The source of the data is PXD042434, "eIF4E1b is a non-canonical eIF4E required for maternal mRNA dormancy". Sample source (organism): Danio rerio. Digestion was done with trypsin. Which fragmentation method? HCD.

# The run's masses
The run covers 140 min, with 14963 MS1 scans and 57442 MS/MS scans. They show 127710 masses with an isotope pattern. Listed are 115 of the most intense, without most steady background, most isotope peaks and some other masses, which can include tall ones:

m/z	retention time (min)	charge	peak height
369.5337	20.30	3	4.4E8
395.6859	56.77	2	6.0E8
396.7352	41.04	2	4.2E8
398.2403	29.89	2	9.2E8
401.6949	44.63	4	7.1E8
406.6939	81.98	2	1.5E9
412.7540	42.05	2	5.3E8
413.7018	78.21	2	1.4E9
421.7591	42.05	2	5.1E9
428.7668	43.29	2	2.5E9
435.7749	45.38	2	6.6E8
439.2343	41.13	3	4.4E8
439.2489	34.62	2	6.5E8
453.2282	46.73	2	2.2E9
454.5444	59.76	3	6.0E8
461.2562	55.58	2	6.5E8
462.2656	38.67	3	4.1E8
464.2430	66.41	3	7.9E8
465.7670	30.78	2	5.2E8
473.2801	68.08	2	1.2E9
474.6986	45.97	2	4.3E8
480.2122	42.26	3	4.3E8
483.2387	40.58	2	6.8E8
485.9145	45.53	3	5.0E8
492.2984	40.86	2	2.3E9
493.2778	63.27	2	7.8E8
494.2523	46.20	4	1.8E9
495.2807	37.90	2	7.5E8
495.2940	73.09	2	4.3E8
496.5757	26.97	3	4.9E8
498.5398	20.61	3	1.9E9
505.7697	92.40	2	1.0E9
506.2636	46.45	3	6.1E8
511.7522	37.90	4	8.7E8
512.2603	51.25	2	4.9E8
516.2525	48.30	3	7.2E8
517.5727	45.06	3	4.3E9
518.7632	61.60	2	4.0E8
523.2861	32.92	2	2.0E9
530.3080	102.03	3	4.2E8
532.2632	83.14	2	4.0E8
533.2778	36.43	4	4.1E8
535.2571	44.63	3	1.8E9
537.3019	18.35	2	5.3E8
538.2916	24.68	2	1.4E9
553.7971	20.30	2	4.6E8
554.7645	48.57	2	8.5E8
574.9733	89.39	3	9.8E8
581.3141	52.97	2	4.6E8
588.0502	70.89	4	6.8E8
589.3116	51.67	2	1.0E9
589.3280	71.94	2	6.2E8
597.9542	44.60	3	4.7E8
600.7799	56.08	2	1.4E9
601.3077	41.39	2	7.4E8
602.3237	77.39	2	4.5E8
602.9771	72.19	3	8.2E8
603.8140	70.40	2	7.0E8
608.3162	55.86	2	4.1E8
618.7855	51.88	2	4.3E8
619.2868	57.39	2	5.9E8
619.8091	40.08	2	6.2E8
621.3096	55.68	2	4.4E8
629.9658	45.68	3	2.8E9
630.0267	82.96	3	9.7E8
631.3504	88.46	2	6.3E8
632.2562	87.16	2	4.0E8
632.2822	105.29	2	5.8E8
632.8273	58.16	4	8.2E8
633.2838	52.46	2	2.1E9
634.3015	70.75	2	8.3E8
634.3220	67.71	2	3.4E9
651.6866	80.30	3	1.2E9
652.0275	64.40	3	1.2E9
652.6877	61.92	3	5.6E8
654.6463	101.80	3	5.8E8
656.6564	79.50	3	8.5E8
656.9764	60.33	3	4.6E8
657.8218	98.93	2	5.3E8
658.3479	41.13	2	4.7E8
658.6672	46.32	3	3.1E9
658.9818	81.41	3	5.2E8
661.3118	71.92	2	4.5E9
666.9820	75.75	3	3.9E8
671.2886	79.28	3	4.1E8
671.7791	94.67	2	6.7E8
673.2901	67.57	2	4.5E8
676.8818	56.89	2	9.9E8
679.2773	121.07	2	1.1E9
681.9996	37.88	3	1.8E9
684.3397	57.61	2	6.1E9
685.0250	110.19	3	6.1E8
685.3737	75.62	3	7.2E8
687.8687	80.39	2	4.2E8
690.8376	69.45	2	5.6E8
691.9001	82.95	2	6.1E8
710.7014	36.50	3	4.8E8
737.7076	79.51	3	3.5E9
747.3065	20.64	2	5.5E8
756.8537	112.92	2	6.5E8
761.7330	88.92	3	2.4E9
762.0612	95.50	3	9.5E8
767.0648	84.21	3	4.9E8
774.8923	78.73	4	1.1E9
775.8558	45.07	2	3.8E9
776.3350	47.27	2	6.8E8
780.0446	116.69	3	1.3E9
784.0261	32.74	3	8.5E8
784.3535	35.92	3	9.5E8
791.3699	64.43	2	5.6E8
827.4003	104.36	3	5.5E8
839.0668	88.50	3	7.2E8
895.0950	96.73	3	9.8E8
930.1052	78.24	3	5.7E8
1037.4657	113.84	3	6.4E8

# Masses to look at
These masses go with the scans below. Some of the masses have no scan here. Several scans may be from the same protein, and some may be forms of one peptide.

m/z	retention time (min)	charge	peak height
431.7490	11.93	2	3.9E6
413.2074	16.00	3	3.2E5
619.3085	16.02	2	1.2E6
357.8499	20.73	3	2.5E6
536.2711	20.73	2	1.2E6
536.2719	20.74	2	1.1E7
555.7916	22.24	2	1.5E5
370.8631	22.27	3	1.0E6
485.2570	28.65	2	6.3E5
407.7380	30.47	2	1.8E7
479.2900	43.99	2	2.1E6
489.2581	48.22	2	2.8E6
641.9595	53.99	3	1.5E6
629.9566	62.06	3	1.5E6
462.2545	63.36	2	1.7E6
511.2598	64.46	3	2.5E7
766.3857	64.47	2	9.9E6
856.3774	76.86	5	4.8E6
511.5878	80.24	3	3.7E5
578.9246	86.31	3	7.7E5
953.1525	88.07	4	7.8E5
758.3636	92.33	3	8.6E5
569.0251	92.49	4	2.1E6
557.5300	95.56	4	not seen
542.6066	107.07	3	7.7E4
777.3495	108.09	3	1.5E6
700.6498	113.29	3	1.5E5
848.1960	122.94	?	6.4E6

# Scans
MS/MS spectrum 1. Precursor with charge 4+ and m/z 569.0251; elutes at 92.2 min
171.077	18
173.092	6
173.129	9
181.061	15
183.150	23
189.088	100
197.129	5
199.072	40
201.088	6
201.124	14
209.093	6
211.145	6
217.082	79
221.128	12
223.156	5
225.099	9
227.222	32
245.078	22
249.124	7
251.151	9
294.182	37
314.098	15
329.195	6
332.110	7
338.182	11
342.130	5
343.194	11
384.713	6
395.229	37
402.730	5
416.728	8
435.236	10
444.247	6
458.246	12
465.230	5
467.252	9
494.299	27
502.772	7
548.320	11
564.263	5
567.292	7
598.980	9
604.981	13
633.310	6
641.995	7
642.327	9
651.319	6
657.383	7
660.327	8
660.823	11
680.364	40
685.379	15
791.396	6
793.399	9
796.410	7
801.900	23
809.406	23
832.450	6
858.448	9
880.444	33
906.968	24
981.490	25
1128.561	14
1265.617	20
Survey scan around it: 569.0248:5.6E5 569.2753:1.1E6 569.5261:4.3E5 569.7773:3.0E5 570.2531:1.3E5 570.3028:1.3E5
Ranked matches:
1. DTDEPLSHIHFTAEGEVTFK, 99%
Protein: Endoplasmin (hsp90b1, Q7T3L3)
Ion assignments: 189.088 is a2; 217.082 is b2; 199.072 is b2-H2O; 680.364 is y6; 294.182 is y2; 395.229 is y3; 880.444 is y8; 494.299 is y4; 981.490 is y9; 906.968 is y16^2; 183.150 is internal PL-CO; 809.406 is y7; 801.900 is y14^2; 245.078 is internal DE; 1265.617 is y11; 685.379 is internal PLSHIH; 314.098 is b3-H2O; 1128.561 is y10; 201.124 is internal LS; 604.981 is y16^3; 221.128 is internal FT-CO; 548.320 is internal PLSHI; 338.182 is internal LSH; 435.236 is internal PLSH; 858.448 is y15^2; 173.129 is internal LS-CO; 251.151 is internal HI; 225.099 is internal SH; 332.110 is b3; 249.124 is internal FT; 633.310 is y11^2; 201.088 is internal AE; 211.145 is internal PL; 791.396 is y7-H2O; 173.092 is internal TA; 223.156 is internal HI-CO; 342.130 is internal DEP; 564.263 is b10-H2O^2

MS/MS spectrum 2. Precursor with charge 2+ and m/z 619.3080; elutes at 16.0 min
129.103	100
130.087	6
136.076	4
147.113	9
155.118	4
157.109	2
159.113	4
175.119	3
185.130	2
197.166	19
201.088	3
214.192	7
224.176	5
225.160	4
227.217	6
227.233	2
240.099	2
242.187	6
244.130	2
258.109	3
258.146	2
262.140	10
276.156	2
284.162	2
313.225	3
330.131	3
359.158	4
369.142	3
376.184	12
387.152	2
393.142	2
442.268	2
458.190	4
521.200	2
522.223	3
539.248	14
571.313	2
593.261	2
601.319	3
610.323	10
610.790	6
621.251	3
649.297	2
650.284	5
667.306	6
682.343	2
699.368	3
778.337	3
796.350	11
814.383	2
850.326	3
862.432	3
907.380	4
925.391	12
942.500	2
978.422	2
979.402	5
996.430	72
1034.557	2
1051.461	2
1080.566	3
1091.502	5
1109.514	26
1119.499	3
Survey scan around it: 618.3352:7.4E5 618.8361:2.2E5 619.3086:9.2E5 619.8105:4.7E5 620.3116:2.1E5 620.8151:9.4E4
Ranked matches:
1. KIAEEQYNDK, 99%
Protein: Endoplasmin (hsp90b1, Q7T3L3)
Ion assignments: 129.103 is y1-H2O; 996.430 is y8; 1109.514 is y9; 539.248 is y4; 925.391 is y7; 376.184 is y3; 796.350 is y6; 262.140 is y2; 147.113 is y1; 214.192 is a2; 667.306 is y5; 242.187 is b2; 130.087 is y1-NH3; 610.790 is parent-NH3^2; 1091.502 is b9; 979.402 is y8-NH3; 224.176 is b2-H2O; 650.284 is y5-NH3; 458.190 is internal AEEQ; 907.380 is y7-H2O; 225.160 is b2-NH3; 136.076 is imm(Y); 359.158 is y3-NH3; 778.337 is y6-H2O; 699.368 is b6; 258.109 is internal EQ; 201.088 is internal AE; 330.131 is internal AEE; 862.432 is b7; 522.223 is y4-NH3; 313.225 is b3; 369.142 is internal EEQ-H2O; 978.422 is y8-H2O; 387.152 is internal EEQ; 393.142 is internal YND; 244.130 is y2-H2O; 521.200 is internal QYND; 185.130 is internal IA; 571.313 is b5; 682.343 is b6-NH3; 442.268 is b4; 649.297 is y5-H2O; 240.099 is internal EQ-H2O

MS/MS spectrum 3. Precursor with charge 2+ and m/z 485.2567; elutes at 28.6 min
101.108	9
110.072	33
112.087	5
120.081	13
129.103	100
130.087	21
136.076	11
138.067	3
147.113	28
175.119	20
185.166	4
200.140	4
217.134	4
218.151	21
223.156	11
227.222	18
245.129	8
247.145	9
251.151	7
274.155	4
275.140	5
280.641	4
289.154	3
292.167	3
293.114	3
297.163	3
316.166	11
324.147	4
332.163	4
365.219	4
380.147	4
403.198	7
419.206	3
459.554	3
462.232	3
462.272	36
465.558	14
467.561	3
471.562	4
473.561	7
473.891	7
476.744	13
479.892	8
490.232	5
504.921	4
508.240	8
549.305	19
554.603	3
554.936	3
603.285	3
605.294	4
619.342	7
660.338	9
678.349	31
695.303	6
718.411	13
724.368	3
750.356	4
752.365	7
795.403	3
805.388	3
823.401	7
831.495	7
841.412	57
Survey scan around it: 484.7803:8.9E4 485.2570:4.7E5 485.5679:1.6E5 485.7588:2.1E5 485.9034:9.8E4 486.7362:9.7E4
Ranked matches:
1. KYESPFAK, 99%
Protein: Galectin (lgals9l3, Q6TLH6)
Ion assignments: 129.103 is y1-H2O; 841.412 is y7; 462.272 is y4; 678.349 is y6; 147.113 is y1; 130.087 is y1-NH3; 218.151 is y2; 549.305 is y5; 476.744 is parent-NH3^2; 120.081 is imm(F); 136.076 is imm(Y); 316.166 is internal PFA; 660.338 is y6-H2O; 101.108 is a1; 245.129 is internal PF; 508.240 is b4; 752.365 is b6; 823.401 is b7; 403.198 is b3-H2O; 275.140 is b2-NH3; 490.232 is b4-H2O; 217.134 is internal PF-CO; 365.219 is y3; 274.155 is b2-H2O; 332.163 is internal SPF; 200.140 is y2-H2O; 605.294 is b5; 380.147 is internal YES; 292.167 is b2; 293.114 is internal YE; 724.368 is a6; 805.388 is b7-H2O; 795.403 is a7

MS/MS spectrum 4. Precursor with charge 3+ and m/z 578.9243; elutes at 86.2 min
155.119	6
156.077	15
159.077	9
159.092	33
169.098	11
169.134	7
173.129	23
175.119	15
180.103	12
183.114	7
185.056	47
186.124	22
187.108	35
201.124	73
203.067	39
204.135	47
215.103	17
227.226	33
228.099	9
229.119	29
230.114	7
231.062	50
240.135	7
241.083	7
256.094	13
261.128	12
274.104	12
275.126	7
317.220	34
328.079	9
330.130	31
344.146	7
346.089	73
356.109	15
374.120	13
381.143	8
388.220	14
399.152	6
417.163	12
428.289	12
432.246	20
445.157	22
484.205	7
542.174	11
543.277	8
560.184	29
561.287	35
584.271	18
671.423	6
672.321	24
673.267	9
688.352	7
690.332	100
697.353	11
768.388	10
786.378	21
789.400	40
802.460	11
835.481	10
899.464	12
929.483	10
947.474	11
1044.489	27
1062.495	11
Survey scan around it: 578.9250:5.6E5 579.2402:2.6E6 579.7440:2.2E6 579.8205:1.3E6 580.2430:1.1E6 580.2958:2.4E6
Ranked matches:
1. DDDVDIDGTVEEDLGK, 99%
Protein: Endoplasmin (hsp90b1, Q7T3L3)
Ion assignments: 690.332 is y6; 346.089 is b3; 201.124 is internal TV; 231.062 is b2; 204.135 is y2; 789.400 is y7; 203.067 is a2; 187.108 is y2-NH3; 561.287 is y5; 317.220 is y3; 330.130 is internal DDV; 229.119 is internal DI; 560.184 is b5; 1044.489 is y10-H2O; 672.321 is y6-H2O; 173.129 is internal TV-CO; 186.124 is y2-H2O; 445.157 is b4; 432.246 is y4; 215.103 is internal DV; 356.109 is internal EED-H2O; 256.094 is internal DGT-H2O; 374.120 is internal EED; 274.104 is internal DGT; 417.163 is a4; 542.174 is b5-H2O; 947.474 is y9; 1062.495 is y10; 673.267 is b6; 159.077 is internal GT; 328.079 is b3-H2O; 543.277 is y5-H2O; 183.114 is internal TV-H2O; 344.146 is internal DID

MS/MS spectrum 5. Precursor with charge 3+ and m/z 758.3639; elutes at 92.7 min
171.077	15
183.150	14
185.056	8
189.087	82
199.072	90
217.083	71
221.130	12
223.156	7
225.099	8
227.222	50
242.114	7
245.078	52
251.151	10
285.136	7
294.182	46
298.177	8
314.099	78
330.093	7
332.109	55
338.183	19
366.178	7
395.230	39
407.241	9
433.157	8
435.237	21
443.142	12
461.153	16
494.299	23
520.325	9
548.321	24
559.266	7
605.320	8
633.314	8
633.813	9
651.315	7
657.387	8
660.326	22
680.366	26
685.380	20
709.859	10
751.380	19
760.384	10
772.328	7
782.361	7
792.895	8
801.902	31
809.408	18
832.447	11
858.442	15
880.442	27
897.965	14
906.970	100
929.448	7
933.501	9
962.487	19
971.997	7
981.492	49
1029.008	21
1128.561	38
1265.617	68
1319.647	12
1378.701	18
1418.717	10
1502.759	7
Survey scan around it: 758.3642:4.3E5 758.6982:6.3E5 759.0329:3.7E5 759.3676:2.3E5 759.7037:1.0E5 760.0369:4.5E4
Same neutral mass as scan 1, in a different charge state. The peaks in common include that scan's y8, y9, y10, y11, y11^2, y14^2, y15^2 and y16^2.
Ranked matches:
1. DTDEPLSHIHFTAEGEVTFK, 99%
Protein: Endoplasmin (hsp90b1, Q7T3L3)
Ion assignments: 906.970 is y16^2; 199.072 is b2-H2O; 189.087 is a2; 314.099 is b3-H2O; 217.083 is b2; 1265.617 is y11; 332.109 is b3; 245.078 is internal DE; 981.492 is y9; 294.182 is y2; 395.230 is y3; 1128.561 is y10; 801.902 is y14^2; 880.442 is y8; 680.366 is y6; 548.321 is internal PLSHI; 494.299 is y4; 1029.008 is y18^2; 435.237 is internal PLSH; 685.380 is internal PLSHIH; 338.183 is internal LSH; 962.487 is y17-H2O^2; 1378.701 is y12; 809.408 is y7; 461.153 is b4; 858.442 is y15^2; 897.965 is y16-H2O^2; 443.142 is b4-H2O; 251.151 is internal HI; 633.813 is y11^2 isotope; 225.099 is internal SH; 792.895 is y14-H2O^2; 298.177 is internal PLS; 633.314 is y11^2; 433.157 is a4; 285.136 is internal HF; 223.156 is internal HI-CO

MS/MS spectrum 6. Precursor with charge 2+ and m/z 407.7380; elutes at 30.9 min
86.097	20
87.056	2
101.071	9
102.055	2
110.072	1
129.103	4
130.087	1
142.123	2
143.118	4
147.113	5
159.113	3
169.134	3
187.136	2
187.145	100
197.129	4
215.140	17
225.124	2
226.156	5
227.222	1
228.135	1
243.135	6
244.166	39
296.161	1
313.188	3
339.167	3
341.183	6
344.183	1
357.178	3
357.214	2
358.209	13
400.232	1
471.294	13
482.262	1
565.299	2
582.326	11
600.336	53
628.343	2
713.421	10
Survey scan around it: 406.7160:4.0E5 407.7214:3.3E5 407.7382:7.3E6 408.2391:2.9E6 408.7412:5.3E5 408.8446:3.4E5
Ranked matches:
1. TLEINPK, 99%
Protein: Endoplasmin (hsp90b1, Q7T3L3)
Ion assignments: 187.145 is a2; 600.336 is y5; 244.166 is y2; 86.097 is imm(L/I); 215.140 is b2; 358.209 is y3; 471.294 is y4; 582.326 is y5-H2O; 713.421 is y6; 341.183 is y3-NH3; 243.135 is internal LE; 226.156 is y2-H2O; 147.113 is y1; 129.103 is y1-H2O; 197.129 is b2-H2O; 339.167 is internal EIN-H2O; 357.178 is internal EIN; 357.214 is y6^2; 225.124 is internal LE-H2O; 87.056 is imm(N); 102.055 is imm(E); 228.135 is internal IN; 130.087 is y1-NH3; 344.183 is b3

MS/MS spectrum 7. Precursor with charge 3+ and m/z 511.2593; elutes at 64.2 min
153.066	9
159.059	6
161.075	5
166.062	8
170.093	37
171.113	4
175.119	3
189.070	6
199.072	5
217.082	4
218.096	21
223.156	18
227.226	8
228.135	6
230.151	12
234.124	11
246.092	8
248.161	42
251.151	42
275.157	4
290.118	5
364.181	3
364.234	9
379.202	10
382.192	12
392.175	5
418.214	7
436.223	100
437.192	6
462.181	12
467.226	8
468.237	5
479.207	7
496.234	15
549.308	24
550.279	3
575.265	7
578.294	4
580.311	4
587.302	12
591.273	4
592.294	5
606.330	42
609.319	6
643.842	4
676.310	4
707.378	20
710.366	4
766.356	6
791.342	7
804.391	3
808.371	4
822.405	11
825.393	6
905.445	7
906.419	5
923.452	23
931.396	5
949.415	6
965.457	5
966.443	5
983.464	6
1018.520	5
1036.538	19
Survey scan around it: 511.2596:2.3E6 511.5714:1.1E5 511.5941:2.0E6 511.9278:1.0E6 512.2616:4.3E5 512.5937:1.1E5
Ranked matches:
1. NMLHITDTGIGMTK, 99%
Protein: Endoplasmin (hsp90b1, Q7T3L3)
Ion assignments: 436.223 is y4; 606.330 is y6; 248.161 is y2; 251.151 is internal LH; 549.308 is y5; 923.452 is y9; 218.096 is a2; 707.378 is y7; 1036.538 is y10; 223.156 is internal LH-CO; 496.234 is b4; 382.192 is internal MLH; 230.151 is y2-H2O; 587.302 is y11^2; 822.405 is y8; 379.202 is y3; 364.234 is internal LHI; 467.226 is internal HITD; 246.092 is b2; 479.207 is b4-NH3; 905.445 is y9-H2O; 418.214 is y4-H2O; 609.319 is b5; 189.070 is internal GM; 825.393 is b7; 228.135 is internal GIG; 983.464 is b9; 1018.520 is y10-H2O; 468.237 is a4; 290.118 is internal GMT; 906.419 is y9-NH3; 592.294 is b5-NH3; 199.072 is internal TD-H2O; 161.075 is internal GM-CO; 965.457 is b9-H2O; 966.443 is b9-NH3; 275.157 is y5^2; 171.113 is internal GI; 578.294 is y11-H2O^2; 217.082 is internal TD; 643.842 is y12^2; 808.371 is b7-NH3; 710.366 is b6; 804.391 is y8-H2O

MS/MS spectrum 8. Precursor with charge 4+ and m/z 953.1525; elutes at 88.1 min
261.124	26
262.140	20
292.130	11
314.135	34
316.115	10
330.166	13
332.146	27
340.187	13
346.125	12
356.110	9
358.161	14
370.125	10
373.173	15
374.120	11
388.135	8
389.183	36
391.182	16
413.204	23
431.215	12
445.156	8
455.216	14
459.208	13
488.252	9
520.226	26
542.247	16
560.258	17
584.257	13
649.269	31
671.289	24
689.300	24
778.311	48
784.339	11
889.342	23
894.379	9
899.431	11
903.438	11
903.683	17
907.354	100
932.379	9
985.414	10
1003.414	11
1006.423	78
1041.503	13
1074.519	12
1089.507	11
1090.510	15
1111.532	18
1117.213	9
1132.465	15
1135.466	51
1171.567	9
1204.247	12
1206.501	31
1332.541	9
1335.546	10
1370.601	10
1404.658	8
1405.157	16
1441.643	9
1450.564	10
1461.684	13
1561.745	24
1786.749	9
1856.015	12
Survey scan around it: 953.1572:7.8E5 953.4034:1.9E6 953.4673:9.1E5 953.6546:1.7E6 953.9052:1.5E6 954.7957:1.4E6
Ranked matches:
1. TETVEEPIEDEAEAEKEEATEDEAEVEEEEEDK, 99%
Protein: Endoplasmin (hsp90b1, Q7T3L3)
Ion assignments: 907.354 is y7; 1006.423 is y8; 1135.466 is y9; 778.311 is y6; 314.135 is b3-H2O; 649.269 is y5; 1206.501 is y10; 332.146 is b3; 520.226 is y4; 689.300 is b6; 671.289 is b6-H2O; 413.204 is b4-H2O; 889.342 is y7-H2O; 262.140 is y2; 560.258 is b5; 391.182 is y3; 542.247 is b5-H2O; 373.173 is y3-H2O; 358.161 is internal VEE; 455.216 is internal VEEP; 340.187 is internal EPI; 459.208 is internal ETVE; 584.257 is internal PIEDE; 330.166 is internal ETV; 346.125 is internal TED; 431.215 is b4; 899.431 is b8; 374.120 is internal EDE; 316.115 is internal DEA; 1450.564 is y12; 370.125 is internal EEE-H2O; 1335.546 is y11; 356.110 is internal EDE-H2O; 388.135 is internal EEE; 445.156 is internal EDEA

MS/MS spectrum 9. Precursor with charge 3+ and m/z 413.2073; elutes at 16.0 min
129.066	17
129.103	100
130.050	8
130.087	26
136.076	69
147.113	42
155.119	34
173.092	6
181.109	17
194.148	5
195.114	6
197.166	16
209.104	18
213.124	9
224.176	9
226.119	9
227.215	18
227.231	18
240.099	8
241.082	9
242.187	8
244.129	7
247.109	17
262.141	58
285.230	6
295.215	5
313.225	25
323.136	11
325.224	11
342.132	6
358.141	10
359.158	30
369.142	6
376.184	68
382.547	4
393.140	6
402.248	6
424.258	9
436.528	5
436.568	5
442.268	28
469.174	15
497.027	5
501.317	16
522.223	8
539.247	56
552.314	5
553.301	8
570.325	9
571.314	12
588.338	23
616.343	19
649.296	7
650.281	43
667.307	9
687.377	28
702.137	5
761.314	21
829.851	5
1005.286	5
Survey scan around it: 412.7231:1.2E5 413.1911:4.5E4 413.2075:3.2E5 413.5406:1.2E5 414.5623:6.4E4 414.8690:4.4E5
The same neutral mass as scan 2, at another charge and at about the same time. The peaks in common include that scan's b3, b4, b5, y1, y2, y3, y4 and y5.
Ranked matches:
1. KIAEEQYNDK, 99%
Protein: Endoplasmin (hsp90b1, Q7T3L3)
Ion assignments: 129.103 is y1-H2O; 136.076 is imm(Y); 376.184 is y3; 262.141 is y2; 539.247 is y4; 650.281 is y5-NH3; 147.113 is y1; 359.158 is y3-NH3; 442.268 is b4; 130.087 is y1-NH3; 313.225 is b3; 571.314 is b5; 213.124 is b4-NH3^2; 424.258 is b4-H2O; 224.176 is b2-H2O; 667.307 is y5; 242.187 is b2; 522.223 is y4-NH3; 553.301 is b5-H2O; 244.129 is y2-H2O; 649.296 is y5-H2O; 285.230 is a3; 393.140 is internal YND; 295.215 is b3-H2O

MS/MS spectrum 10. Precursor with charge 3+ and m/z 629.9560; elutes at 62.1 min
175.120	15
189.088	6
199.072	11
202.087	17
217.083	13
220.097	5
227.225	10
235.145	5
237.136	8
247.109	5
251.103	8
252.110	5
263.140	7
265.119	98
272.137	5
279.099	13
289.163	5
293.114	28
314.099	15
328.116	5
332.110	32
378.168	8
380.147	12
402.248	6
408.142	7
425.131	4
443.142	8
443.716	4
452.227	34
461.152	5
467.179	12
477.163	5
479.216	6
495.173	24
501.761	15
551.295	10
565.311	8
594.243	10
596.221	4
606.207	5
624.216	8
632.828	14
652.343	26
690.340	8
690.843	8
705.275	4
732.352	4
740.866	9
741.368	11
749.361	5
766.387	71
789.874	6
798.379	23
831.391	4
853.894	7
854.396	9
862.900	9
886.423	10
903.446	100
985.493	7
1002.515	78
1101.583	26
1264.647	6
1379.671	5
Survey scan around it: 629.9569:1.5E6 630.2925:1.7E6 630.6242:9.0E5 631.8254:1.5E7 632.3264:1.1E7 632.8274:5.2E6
Ranked matches:
1. YEDTDYVVHNSYLNR, 99%
Protein: Galectin (lgals9l3, Q6TLH6)
Ion assignments: 903.446 is y7; 265.119 is a2; 1002.515 is y8; 766.387 is y6; 452.227 is y7^2; 332.110 is internal DTD; 293.114 is b2; 1101.583 is y9; 652.343 is y5; 495.173 is internal DTDY; 798.379 is y13^2; 501.761 is y8^2; 175.120 is y1; 314.099 is internal DTD-H2O; 632.828 is y10^2; 217.083 is internal DT; 279.099 is internal DY; 380.147 is a3; 199.072 is internal DT-H2O; 741.368 is y12^2 isotope; 551.295 is y9^2; 886.423 is y7-NH3; 740.866 is y12^2; 862.900 is y14^2; 854.396 is y14-H2O^2 isotope; 251.103 is internal SY; 690.843 is y11^2 isotope; 690.340 is y11^2; 378.168 is internal DYV; 565.311 is y4; 624.216 is b5; 237.136 is internal VH; 985.493 is y8-NH3; 263.140 is internal YV; 853.894 is y14-H2O^2; 408.142 is b3; 402.248 is y3; 479.216 is internal TDYV; 189.088 is internal DT-CO; 1264.647 is y10; 235.145 is internal YV-CO; 606.207 is b5-H2O; 289.163 is y2; 272.137 is y2-NH3; 749.361 is y6-NH3; 461.152 is internal EDTD; 1379.671 is y11; 252.110 is internal HN; 596.221 is a5; 443.716 is y7-NH3^2; 732.352 is y12-NH3^2

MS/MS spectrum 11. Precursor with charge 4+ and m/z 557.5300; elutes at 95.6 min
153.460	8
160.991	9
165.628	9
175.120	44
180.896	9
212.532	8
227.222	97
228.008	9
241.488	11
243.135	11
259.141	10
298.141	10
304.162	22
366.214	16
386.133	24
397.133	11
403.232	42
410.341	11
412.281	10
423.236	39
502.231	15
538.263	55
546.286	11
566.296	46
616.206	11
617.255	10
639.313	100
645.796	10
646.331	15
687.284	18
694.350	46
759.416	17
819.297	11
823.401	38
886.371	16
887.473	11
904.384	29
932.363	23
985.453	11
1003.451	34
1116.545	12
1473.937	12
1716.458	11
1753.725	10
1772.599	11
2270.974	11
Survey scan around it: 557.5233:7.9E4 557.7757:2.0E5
Ranked matches:
1. FQTSHSDTVLSSLEQYVER with an M+1 precursor, 90%
Protein: Endoplasmin (hsp90b1, Q7T3L3)
Ion assignments: 694.350 is y5; 566.296 is y4; 175.120 is y1; 403.232 is y3; 823.401 is y6; 1003.451 is b9; 904.384 is b8; 304.162 is y2; 886.371 is b8-H2O; 502.231 is b9^2; 1116.545 is b10; 985.453 is b9-H2O; 645.796 is b12^2

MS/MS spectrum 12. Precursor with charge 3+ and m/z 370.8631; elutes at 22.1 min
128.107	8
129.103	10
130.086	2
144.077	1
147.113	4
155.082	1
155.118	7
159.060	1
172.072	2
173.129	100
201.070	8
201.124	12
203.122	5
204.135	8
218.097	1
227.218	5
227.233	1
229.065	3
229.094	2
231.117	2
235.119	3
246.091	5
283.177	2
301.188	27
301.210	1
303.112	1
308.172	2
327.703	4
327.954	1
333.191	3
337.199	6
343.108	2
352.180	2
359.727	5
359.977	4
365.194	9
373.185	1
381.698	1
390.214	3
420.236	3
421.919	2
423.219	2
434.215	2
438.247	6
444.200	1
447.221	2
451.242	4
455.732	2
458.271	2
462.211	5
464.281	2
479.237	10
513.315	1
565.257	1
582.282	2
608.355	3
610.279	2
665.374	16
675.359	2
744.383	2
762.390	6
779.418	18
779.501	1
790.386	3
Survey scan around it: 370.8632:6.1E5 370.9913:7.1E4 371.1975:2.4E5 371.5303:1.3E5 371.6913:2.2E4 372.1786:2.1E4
Ranked matches:
1. TVMNGGLHPGK, 99%
Protein: Galectin (lgals9l3, Q6TLH6)
Ion assignments: 173.129 is a2; 301.188 is y3; 779.418 is y8; 665.374 is y7; 201.124 is b2; 129.103 is y1-H2O; 365.194 is internal GGLH; 204.135 is y2; 762.390 is y8-NH3; 438.247 is y4; 246.091 is internal MN; 203.122 is internal VM-CO; 147.113 is y1; 608.355 is y6; 420.236 is y4-H2O; 235.119 is internal HP; 390.214 is y8^2; 333.191 is y7^2; 283.177 is y3-H2O; 172.072 is internal NG; 130.086 is y1-NH3; 229.094 is internal NGG; 447.221 is y9-NH3^2; 308.172 is internal GLH; 231.117 is internal VM; 455.732 is y9^2; 218.097 is internal MN-CO; 381.698 is y8-NH3^2; 155.082 is internal PG; 144.077 is internal NG-CO; 303.112 is internal MNG

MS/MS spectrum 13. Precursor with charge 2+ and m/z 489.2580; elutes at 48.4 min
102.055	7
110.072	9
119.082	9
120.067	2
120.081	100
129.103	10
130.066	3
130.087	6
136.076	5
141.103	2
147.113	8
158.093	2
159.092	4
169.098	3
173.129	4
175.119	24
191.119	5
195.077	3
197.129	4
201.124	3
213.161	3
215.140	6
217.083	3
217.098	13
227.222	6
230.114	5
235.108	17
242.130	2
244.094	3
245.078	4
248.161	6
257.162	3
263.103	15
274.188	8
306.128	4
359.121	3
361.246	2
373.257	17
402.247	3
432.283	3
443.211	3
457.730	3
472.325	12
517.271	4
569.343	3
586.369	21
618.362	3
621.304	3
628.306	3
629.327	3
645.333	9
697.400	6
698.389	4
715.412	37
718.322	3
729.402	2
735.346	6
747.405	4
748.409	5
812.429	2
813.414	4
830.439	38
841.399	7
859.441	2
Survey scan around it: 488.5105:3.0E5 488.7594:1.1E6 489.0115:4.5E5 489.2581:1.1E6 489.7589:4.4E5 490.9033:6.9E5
Ranked matches:
1. FDENVVVR, 99%
Protein: Galectin (lgals9l3, Q6TLH6)
Ion assignments: 120.081 is imm(F); 830.439 is y7; 715.412 is y6; 175.119 is y1; 586.369 is y5; 373.257 is y3; 235.108 is a2; 263.103 is b2; 472.325 is y4; 274.188 is y2; 102.055 is imm(E); 697.400 is y6-H2O; 245.078 is internal DE; 698.389 is y6-NH3; 813.414 is y7-NH3; 569.343 is y5-NH3; 359.121 is internal DEN; 257.162 is y2-NH3; 244.094 is internal EN; 217.083 is internal DE-CO; 812.429 is y7-H2O; 158.093 is y1-NH3

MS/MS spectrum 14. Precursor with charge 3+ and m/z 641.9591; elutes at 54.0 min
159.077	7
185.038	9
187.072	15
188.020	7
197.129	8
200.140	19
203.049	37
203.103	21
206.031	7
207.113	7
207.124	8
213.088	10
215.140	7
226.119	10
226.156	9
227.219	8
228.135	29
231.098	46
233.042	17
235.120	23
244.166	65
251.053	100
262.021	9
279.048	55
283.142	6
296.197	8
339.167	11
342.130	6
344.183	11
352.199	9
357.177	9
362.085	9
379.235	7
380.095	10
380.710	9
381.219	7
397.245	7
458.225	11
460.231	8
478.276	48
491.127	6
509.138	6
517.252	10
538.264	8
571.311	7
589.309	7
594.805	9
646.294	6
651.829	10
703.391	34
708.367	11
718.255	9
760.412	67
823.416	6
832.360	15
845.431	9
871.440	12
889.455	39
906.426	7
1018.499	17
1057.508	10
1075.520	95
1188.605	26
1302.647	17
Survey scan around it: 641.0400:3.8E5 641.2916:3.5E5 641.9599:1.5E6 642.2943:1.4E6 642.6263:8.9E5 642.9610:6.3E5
Ranked matches:
1. C[+45.9877]ETELNLGEEGPQPHPK, 90%
Protein: a variant or close relative of Intercellular adhesion molecule 1 isoform X1 (icam3, A0A8M1RDF3)
Ion assignments: 251.053 is a2; 1075.520 is y10; 760.412 is y7; 244.166 is y2; 279.048 is b2; 478.276 is y4; 231.098 is internal ET; 889.455 is y8; 703.391 is y6; 228.135 is internal LN; 1188.605 is y11; 235.120 is internal PH; 203.103 is internal ET-CO; 200.140 is internal LN-CO; 1018.499 is y9; 1302.647 is y12; 187.072 is internal GE; 871.440 is y8-H2O; 458.225 is internal TELN; 344.183 is internal TEL; 339.167 is internal ELN-H2O; 708.367 is y13^2; 1057.508 is y10-H2O; 213.088 is internal ET-H2O; 380.095 is b3; 226.119 is internal PQ; 651.829 is y12^2; 226.156 is y2-H2O; 352.199 is y6^2; 357.177 is internal ELN; 362.085 is b3-H2O; 380.710 is y7^2; 594.805 is y11^2; 718.255 is b6-H2O; 207.124 is internal PH-CO; 538.264 is y10^2; 460.231 is internal PQPH; 159.077 is internal GE-CO; 589.309 is y5-NH3; 823.416 is y15^2; 491.127 is b4-H2O; 509.138 is b4; 283.142 is internal GPQ

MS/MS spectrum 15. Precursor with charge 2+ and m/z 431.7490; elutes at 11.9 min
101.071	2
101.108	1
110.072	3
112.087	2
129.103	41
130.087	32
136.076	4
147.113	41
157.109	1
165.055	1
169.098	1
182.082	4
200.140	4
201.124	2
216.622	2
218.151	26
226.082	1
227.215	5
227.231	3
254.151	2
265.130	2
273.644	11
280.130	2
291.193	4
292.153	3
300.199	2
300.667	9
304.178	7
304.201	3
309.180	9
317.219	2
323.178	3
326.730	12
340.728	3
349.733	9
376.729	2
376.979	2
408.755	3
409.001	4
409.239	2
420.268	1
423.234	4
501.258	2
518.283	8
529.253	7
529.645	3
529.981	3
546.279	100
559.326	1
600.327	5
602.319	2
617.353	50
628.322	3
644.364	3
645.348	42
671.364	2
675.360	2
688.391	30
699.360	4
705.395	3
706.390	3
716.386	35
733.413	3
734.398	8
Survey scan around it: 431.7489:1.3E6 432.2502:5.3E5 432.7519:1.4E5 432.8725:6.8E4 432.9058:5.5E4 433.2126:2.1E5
Ranked matches:
1. RFQNVAK, 99%
Protein: Endoplasmin (hsp90b1, Q7T3L3)
Ion assignments: 546.279 is b4; 617.353 is a5; 645.348 is b5; 129.103 is y1-H2O; 147.113 is y1; 716.386 is b6; 130.087 is y1-NH3; 688.391 is a6; 218.151 is y2; 273.644 is b4^2; 518.283 is a4; 529.253 is b4-NH3; 304.178 is b2; 200.140 is y2-H2O; 423.234 is parent-NH3^2; 699.360 is b6-NH3; 706.390 is y6; 628.322 is b5-NH3; 323.178 is b5^2; 101.071 is imm(Q); 317.219 is y3; 201.124 is y2-NH3; 265.130 is b4-NH3^2; 112.087 is imm(R-NH3); 101.108 is imm(K); 559.326 is y5

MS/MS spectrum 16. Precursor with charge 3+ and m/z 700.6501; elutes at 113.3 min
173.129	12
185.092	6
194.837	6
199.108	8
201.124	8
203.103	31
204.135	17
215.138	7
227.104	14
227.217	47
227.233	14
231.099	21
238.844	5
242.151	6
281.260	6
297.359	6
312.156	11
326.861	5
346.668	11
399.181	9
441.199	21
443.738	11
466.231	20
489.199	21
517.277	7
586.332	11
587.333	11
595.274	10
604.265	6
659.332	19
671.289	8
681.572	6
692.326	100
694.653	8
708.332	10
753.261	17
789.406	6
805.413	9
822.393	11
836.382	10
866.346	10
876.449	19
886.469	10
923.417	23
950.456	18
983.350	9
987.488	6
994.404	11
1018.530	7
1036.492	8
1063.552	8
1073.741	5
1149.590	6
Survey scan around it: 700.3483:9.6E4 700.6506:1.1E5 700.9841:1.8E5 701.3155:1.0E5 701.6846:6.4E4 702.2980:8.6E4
Ranked matches:
1. TEPVDEYC[+45.9877]IQALPEFDGK, 90%
Protein: Endoplasmin (hsp90b1, Q7T3L3)
Ion assignments: 692.326 is y6; 203.103 is a2; 489.199 is internal PEFD; 441.199 is internal EPVD; 231.099 is b2; 466.231 is y4; 876.449 is y8; 204.135 is y2; 753.261 is internal PVDEYC[+45.9877]; 312.156 is internal PVD; 346.668 is y6^2; 595.274 is y5; 805.413 is y7; 983.350 is b8; 671.289 is b6; 694.653 is parent-H2O^3; 604.265 is internal PVDEY; 987.488 is y9-NH3

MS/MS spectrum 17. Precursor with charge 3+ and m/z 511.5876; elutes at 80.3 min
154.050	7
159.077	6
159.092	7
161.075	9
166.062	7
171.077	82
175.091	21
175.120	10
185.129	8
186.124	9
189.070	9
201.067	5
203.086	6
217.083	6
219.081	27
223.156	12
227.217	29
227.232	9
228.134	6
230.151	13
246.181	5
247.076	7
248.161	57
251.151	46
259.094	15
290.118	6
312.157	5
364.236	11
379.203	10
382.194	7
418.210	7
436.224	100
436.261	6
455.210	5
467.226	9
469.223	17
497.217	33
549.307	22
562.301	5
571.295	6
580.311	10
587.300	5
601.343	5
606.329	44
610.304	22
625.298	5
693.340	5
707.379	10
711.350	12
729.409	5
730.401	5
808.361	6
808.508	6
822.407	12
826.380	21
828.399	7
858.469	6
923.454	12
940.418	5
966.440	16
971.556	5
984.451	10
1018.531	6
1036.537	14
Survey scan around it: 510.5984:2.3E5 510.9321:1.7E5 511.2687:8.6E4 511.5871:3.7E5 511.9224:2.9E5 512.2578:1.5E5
Compared with scan 7, the neutral mass is about 0.98 Da heavier. The peaks in common include scan 7's y4, y5, y6, y7, y8, y9, y10 and y11^2. Moved by the same mass: scan 7's b2 to 247.076, b4 to 497.217, b5 to 610.304, b6 to 711.350, b7 to 826.380.
Ranked matches:
1. N[+0.9840]MLHITDTGIGMTK, 98%
Protein: Endoplasmin (hsp90b1, Q7T3L3)
Ion assignments: 436.224 is y4; 248.161 is y2; 251.151 is internal LH; 606.329 is y6; 497.217 is b4; 219.081 is a2; 610.304 is b5; 549.307 is y5; 826.380 is b7; 469.223 is a4; 966.440 is b9-H2O; 1036.537 is y10; 230.151 is y2-H2O; 822.407 is y8; 711.350 is b6; 223.156 is internal LH-CO; 923.454 is y9; 364.236 is internal LHI; 984.451 is b9; 707.379 is y7; 379.203 is y3; 161.075 is internal GM-CO; 467.226 is internal HITD; 189.070 is internal GM; 382.194 is internal MLH; 247.076 is b2; 418.210 is y4-H2O; 217.083 is internal TD; 159.077 is internal TG; 228.134 is internal GIG; 808.361 is b7-H2O; 290.118 is internal GMT; 1018.531 is y10-H2O; 693.340 is b6-H2O; 587.300 is y11^2; 455.210 is b8-H2O^2

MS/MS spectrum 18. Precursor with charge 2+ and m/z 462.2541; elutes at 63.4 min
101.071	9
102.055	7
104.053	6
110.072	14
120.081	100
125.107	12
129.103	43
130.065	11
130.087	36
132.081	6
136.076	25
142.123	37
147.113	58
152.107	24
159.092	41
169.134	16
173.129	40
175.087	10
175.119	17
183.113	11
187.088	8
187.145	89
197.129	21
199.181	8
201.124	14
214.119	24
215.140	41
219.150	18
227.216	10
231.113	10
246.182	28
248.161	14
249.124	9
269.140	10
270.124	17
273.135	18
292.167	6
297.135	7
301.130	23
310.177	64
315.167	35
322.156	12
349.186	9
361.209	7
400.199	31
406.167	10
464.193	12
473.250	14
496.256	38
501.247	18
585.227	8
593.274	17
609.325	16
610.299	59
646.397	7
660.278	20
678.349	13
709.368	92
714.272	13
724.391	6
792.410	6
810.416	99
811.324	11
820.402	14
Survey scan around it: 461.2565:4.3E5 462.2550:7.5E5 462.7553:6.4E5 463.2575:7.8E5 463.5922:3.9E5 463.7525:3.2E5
Ranked matches:
1. LTVNWYK, 98%
Protein: Intercellular adhesion molecule 1 isoform X1 (icam3, A0A8M1RDF3)
Ion assignments: 810.416 is y6; 709.368 is y5; 187.145 is a2; 310.177 is y2; 610.299 is y4; 147.113 is y1; 129.103 is y1-H2O; 159.092 is imm(W); 215.140 is b2; 173.129 is internal TV-CO; 496.256 is y3; 130.087 is y1-NH3; 315.167 is internal TVN; 400.199 is internal VNW; 136.076 is imm(Y); 214.119 is internal VN; 301.130 is internal NW; 197.129 is b2-H2O; 273.135 is internal NW-CO; 501.247 is internal TVNW; 593.274 is y4-NH3; 201.124 is internal TV; 464.193 is internal NWY; 183.113 is internal TV-H2O; 792.410 is y6-H2O; 292.167 is y2-H2O

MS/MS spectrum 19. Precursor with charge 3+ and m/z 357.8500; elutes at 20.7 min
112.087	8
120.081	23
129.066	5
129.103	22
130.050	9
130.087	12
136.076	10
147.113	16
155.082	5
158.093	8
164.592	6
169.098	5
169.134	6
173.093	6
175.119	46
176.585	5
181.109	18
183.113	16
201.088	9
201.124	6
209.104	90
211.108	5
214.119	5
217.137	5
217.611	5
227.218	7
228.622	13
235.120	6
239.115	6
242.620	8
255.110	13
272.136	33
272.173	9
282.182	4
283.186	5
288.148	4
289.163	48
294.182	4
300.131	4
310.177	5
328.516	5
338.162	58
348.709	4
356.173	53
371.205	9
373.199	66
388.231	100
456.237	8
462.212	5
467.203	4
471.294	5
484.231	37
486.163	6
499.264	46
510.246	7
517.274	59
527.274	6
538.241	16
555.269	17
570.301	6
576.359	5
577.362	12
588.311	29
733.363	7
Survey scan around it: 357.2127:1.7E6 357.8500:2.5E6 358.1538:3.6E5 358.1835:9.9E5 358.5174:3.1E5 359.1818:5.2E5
Ranked matches:
1. HAFQAEVNR, 99%
Protein: Endoplasmin (hsp90b1, Q7T3L3)
Ion assignments: 388.231 is y3; 209.104 is b2; 517.274 is y4; 338.162 is b3-H2O; 356.173 is b3; 289.163 is y2; 175.119 is y1; 499.264 is y4-H2O; 484.231 is b4; 272.136 is y2-NH3; 588.311 is y5; 120.081 is imm(F); 181.109 is a2; 555.269 is b5; 538.241 is b5-NH3; 371.205 is y3-NH3; 201.088 is internal AE; 158.093 is y1-NH3; 242.620 is b4^2; 112.087 is imm(R-NH3); 456.237 is a4; 527.274 is a5; 173.093 is internal AE-CO; 570.301 is y5-H2O; 214.119 is internal VN; 467.203 is b4-NH3

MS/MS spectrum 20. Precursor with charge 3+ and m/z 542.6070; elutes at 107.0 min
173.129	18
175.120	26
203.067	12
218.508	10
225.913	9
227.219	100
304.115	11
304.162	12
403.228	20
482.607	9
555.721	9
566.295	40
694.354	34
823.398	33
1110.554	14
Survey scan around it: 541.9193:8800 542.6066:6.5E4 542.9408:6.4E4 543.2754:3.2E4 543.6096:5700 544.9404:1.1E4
Ranked matches:
1. SDTVLSSLEQYVER, 99%
Protein: Endoplasmin (hsp90b1, Q7T3L3)
Ion assignments: 566.295 is y4; 694.354 is y5; 823.398 is y6; 175.120 is y1; 403.228 is y3; 1110.554 is y9; 304.162 is y2; 203.067 is b2; 304.115 is b3

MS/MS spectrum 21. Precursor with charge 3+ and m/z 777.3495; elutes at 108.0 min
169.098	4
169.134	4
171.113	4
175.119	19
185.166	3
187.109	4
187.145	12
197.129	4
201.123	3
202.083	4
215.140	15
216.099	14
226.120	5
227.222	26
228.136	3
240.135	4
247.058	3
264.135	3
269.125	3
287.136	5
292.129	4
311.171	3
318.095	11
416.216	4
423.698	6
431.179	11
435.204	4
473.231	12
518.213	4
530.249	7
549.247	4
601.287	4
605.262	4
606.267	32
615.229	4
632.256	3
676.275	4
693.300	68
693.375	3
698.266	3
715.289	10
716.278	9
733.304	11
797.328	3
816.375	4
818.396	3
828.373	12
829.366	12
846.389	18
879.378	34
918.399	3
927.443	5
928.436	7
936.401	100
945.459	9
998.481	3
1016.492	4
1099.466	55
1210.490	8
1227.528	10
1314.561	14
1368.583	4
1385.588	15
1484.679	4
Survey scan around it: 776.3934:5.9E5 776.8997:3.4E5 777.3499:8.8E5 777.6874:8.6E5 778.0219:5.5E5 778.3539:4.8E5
Ranked matches:
1. LTNSPC[+45.9877]ALVASQYGWSGNMER, 90%
Protein: Endoplasmin (hsp90b1, Q7T3L3)
Ion assignments: 936.401 is y8; 693.300 is y6; 1099.466 is y9; 879.378 is y7; 606.267 is y5; 175.119 is y1; 846.389 is b8; 215.140 is b2; 1385.588 is y12; 1314.561 is y11; 216.099 is internal TN; 828.373 is b8-H2O; 187.145 is a2; 829.366 is b8-NH3; 733.304 is b7; 318.095 is internal PC[+45.9877]A; 431.179 is internal PC[+45.9877]AL; 1227.528 is y10; 715.289 is b7-H2O; 945.459 is b9; 716.278 is b7-NH3; 1210.490 is y10-NH3; 928.436 is b9-NH3; 530.249 is internal PC[+45.9877]ALV; 927.443 is b9-H2O; 287.136 is y2-NH3; 601.287 is internal PC[+45.9877]ALVA; 171.113 is internal VA; 1016.492 is b10; 676.275 is y6-NH3; 197.129 is b2-H2O; 605.262 is y10-H2O^2; 549.247 is y4; 416.216 is b4; 1484.679 is y13; 292.129 is internal QY; 435.204 is y3; 202.083 is internal NS; 247.058 is internal PC[+45.9877]; 264.135 is internal QY-CO; 998.481 is b10-H2O; 311.171 is b3-H2O; 918.399 is y8-H2O; 818.396 is a8

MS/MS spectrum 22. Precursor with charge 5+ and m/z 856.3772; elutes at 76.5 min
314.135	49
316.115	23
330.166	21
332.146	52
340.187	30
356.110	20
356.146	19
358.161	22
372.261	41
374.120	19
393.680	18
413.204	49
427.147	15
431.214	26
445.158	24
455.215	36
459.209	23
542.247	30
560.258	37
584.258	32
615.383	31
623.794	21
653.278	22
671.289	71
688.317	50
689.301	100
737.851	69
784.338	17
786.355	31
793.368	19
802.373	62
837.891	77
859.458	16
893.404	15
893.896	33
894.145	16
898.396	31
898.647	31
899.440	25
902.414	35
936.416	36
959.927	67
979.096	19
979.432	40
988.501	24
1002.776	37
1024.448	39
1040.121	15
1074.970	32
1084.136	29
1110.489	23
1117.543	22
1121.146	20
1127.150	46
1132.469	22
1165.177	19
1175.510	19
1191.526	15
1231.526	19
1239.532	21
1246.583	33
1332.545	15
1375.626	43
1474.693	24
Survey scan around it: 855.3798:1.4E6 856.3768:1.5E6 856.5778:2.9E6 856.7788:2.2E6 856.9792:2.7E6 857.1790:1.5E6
Against scan 8, the neutral mass is about 468.27 Da heavier. Recurring here: scan 8's b3, b4, b5, b6 and b8. Moved by the same mass: scan 8's y3 to 859.458 (y7 here), y4 to 988.501 (y8 here), y5 to 1117.543 (y9 here), y6 to 1246.583 (y10 here), y7 to 1375.626 (y11 here).
Ranked matches:
1. TETVEEPIEDEAEAEKEEATEDEAEVEEEEEDKDKPK, 98%
Protein: Endoplasmin (hsp90b1, Q7T3L3)
Ion assignments: 689.301 is b6; 837.891 is y14^2; 671.289 is b6-H2O; 737.851 is y12^2; 959.927 is y16^2; 802.373 is y13^2; 332.146 is b3; 688.317 is y11^2; 314.135 is b3-H2O; 413.204 is b4-H2O; 1127.150 is y29^3; 1375.626 is y11; 372.261 is y3; 979.432 is y25^3 isotope; 1024.448 is y17^2; 1002.776 is y26^3; 560.258 is b5; 455.215 is internal VEEP; 902.414 is y15^2; 893.896 is y15-NH3^2; 1246.583 is y10; 584.258 is internal PIEDE; 1074.970 is y18^2; 786.355 is b7; 615.383 is y5; 542.247 is b5-H2O; 340.187 is internal EPI; 1084.136 is y28^3; 431.214 is b4; 899.440 is b8; 1474.693 is y12; 988.501 is y8; 445.158 is internal EDEA; 1110.489 is y19^2; 459.209 is y11^3; 316.115 is internal DEA; 358.161 is internal VEE; 1117.543 is y9; 1239.532 is y21^2; 623.794 is y10^2; 330.166 is internal ETV; 356.110 is internal EDE-H2O; 356.146 is internal EEP; 793.368 is y13-H2O^2; 374.120 is internal EDE; 979.096 is y25^3; 859.458 is y7; 893.404 is y15-H2O^2

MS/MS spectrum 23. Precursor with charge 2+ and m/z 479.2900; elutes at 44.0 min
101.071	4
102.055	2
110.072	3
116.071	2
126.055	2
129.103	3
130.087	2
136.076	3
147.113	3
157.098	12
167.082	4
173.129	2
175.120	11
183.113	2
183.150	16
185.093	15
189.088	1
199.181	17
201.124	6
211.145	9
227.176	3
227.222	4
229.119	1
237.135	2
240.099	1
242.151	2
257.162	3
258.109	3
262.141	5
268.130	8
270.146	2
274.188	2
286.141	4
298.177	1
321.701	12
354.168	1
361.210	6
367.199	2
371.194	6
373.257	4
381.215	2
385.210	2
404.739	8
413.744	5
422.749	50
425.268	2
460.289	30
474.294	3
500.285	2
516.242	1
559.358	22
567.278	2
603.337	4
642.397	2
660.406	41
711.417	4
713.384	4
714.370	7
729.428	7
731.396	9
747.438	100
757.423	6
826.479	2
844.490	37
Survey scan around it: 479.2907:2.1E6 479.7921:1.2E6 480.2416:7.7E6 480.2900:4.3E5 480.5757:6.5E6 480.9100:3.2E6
Ranked matches:
1. LPSTVSVVR, 99%
Protein: Intercellular adhesion molecule 1 isoform X1 (icam3, A0A8M1RDF3)
Ion assignments: 747.438 is y7; 422.749 is y8^2; 660.406 is y6; 844.490 is y8; 460.289 is y4; 559.358 is y5; 183.150 is a2; 185.093 is internal PS; 157.098 is internal PS-CO; 321.701 is y6-H2O^2; 175.120 is y1; 211.145 is b2; 268.130 is internal PST-H2O; 729.428 is y7-H2O; 201.124 is internal TV; 413.744 is y8-H2O^2; 286.141 is internal PST; 373.257 is y3; 167.082 is internal PS-H2O; 257.162 is y2-NH3; 274.188 is y2; 826.479 is y8-H2O; 385.210 is internal PSTV; 642.397 is y6-H2O; 183.113 is internal TV-H2O; 381.215 is b4-H2O; 173.129 is internal TV-CO; 189.088 is internal ST; 298.177 is b3

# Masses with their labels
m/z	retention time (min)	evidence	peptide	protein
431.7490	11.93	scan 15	RFQNVAK	hsp90b1
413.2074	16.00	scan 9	KIAEEQYNDK	hsp90b1
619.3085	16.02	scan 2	KIAEEQYNDK	hsp90b1
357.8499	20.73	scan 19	HAFQAEVNR	hsp90b1
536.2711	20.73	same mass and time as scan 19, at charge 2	HAFQAEVNR	hsp90b1
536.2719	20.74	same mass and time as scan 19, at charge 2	HAFQAEVNR	hsp90b1
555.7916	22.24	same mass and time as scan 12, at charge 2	TVMNGGLHPGK	lgals9l3
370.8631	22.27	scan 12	TVMNGGLHPGK	lgals9l3
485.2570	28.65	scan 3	KYESPFAK	lgals9l3
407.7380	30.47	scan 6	TLEINPK	hsp90b1
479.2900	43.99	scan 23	LPSTVSVVR	icam3
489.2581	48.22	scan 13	FDENVVVR	lgals9l3
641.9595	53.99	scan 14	C[+45.9877]ETELNLGEEGPQPHPK	a variant or close relative of icam3
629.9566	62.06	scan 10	YEDTDYVVHNSYLNR	lgals9l3
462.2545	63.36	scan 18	LTVNWYK	icam3
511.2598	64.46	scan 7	NMLHITDTGIGMTK	hsp90b1
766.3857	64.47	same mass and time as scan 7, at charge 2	NMLHITDTGIGMTK	hsp90b1
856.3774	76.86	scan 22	TETVEEPIEDEAEAEKEEATEDEAEVEEEEEDKDKPK	hsp90b1
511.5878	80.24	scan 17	N[+0.9840]MLHITDTGIGMTK	hsp90b1
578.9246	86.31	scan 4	DDDVDIDGTVEEDLGK	hsp90b1
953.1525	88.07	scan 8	TETVEEPIEDEAEAEKEEATEDEAEVEEEEEDK	hsp90b1
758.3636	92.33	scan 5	DTDEPLSHIHFTAEGEVTFK	hsp90b1
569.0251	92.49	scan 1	DTDEPLSHIHFTAEGEVTFK	hsp90b1
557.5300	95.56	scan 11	FQTSHSDTVLSSLEQYVER with an M+1 precursor	hsp90b1
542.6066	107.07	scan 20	SDTVLSSLEQYVER	hsp90b1
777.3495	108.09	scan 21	LTNSPC[+45.9877]ALVASQYGWSGNMER	hsp90b1
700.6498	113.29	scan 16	TEPVDEYC[+45.9877]IQALPEFDGK	hsp90b1
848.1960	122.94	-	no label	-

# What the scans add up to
- Scans 1, 2, 4, 5, 6, 7, 8, 9, 11, 15, 16, 17, 19, 20, 21 and 22: 13 peptides of Endoplasmin (hsp90b1, Q7T3L3). These scans cover residues 22-37, 76-84, 143-156, 286-322, 365-384, 474-483, 512-530, 569-593, 640-660 and 684-690 of its 793 residues.
- Scans 3, 10, 12 and 13: 4 peptides of Galectin (lgals9l3, Q6TLH6). These scans cover residues 65-79, 87-94, 196-206 and 239-246 of its 320 residues.
- Scans 14, 18 and 23: 3 peptides of Intercellular adhesion molecule 1 isoform X1 (icam3, A0A8M1RDF3) or of its close relatives.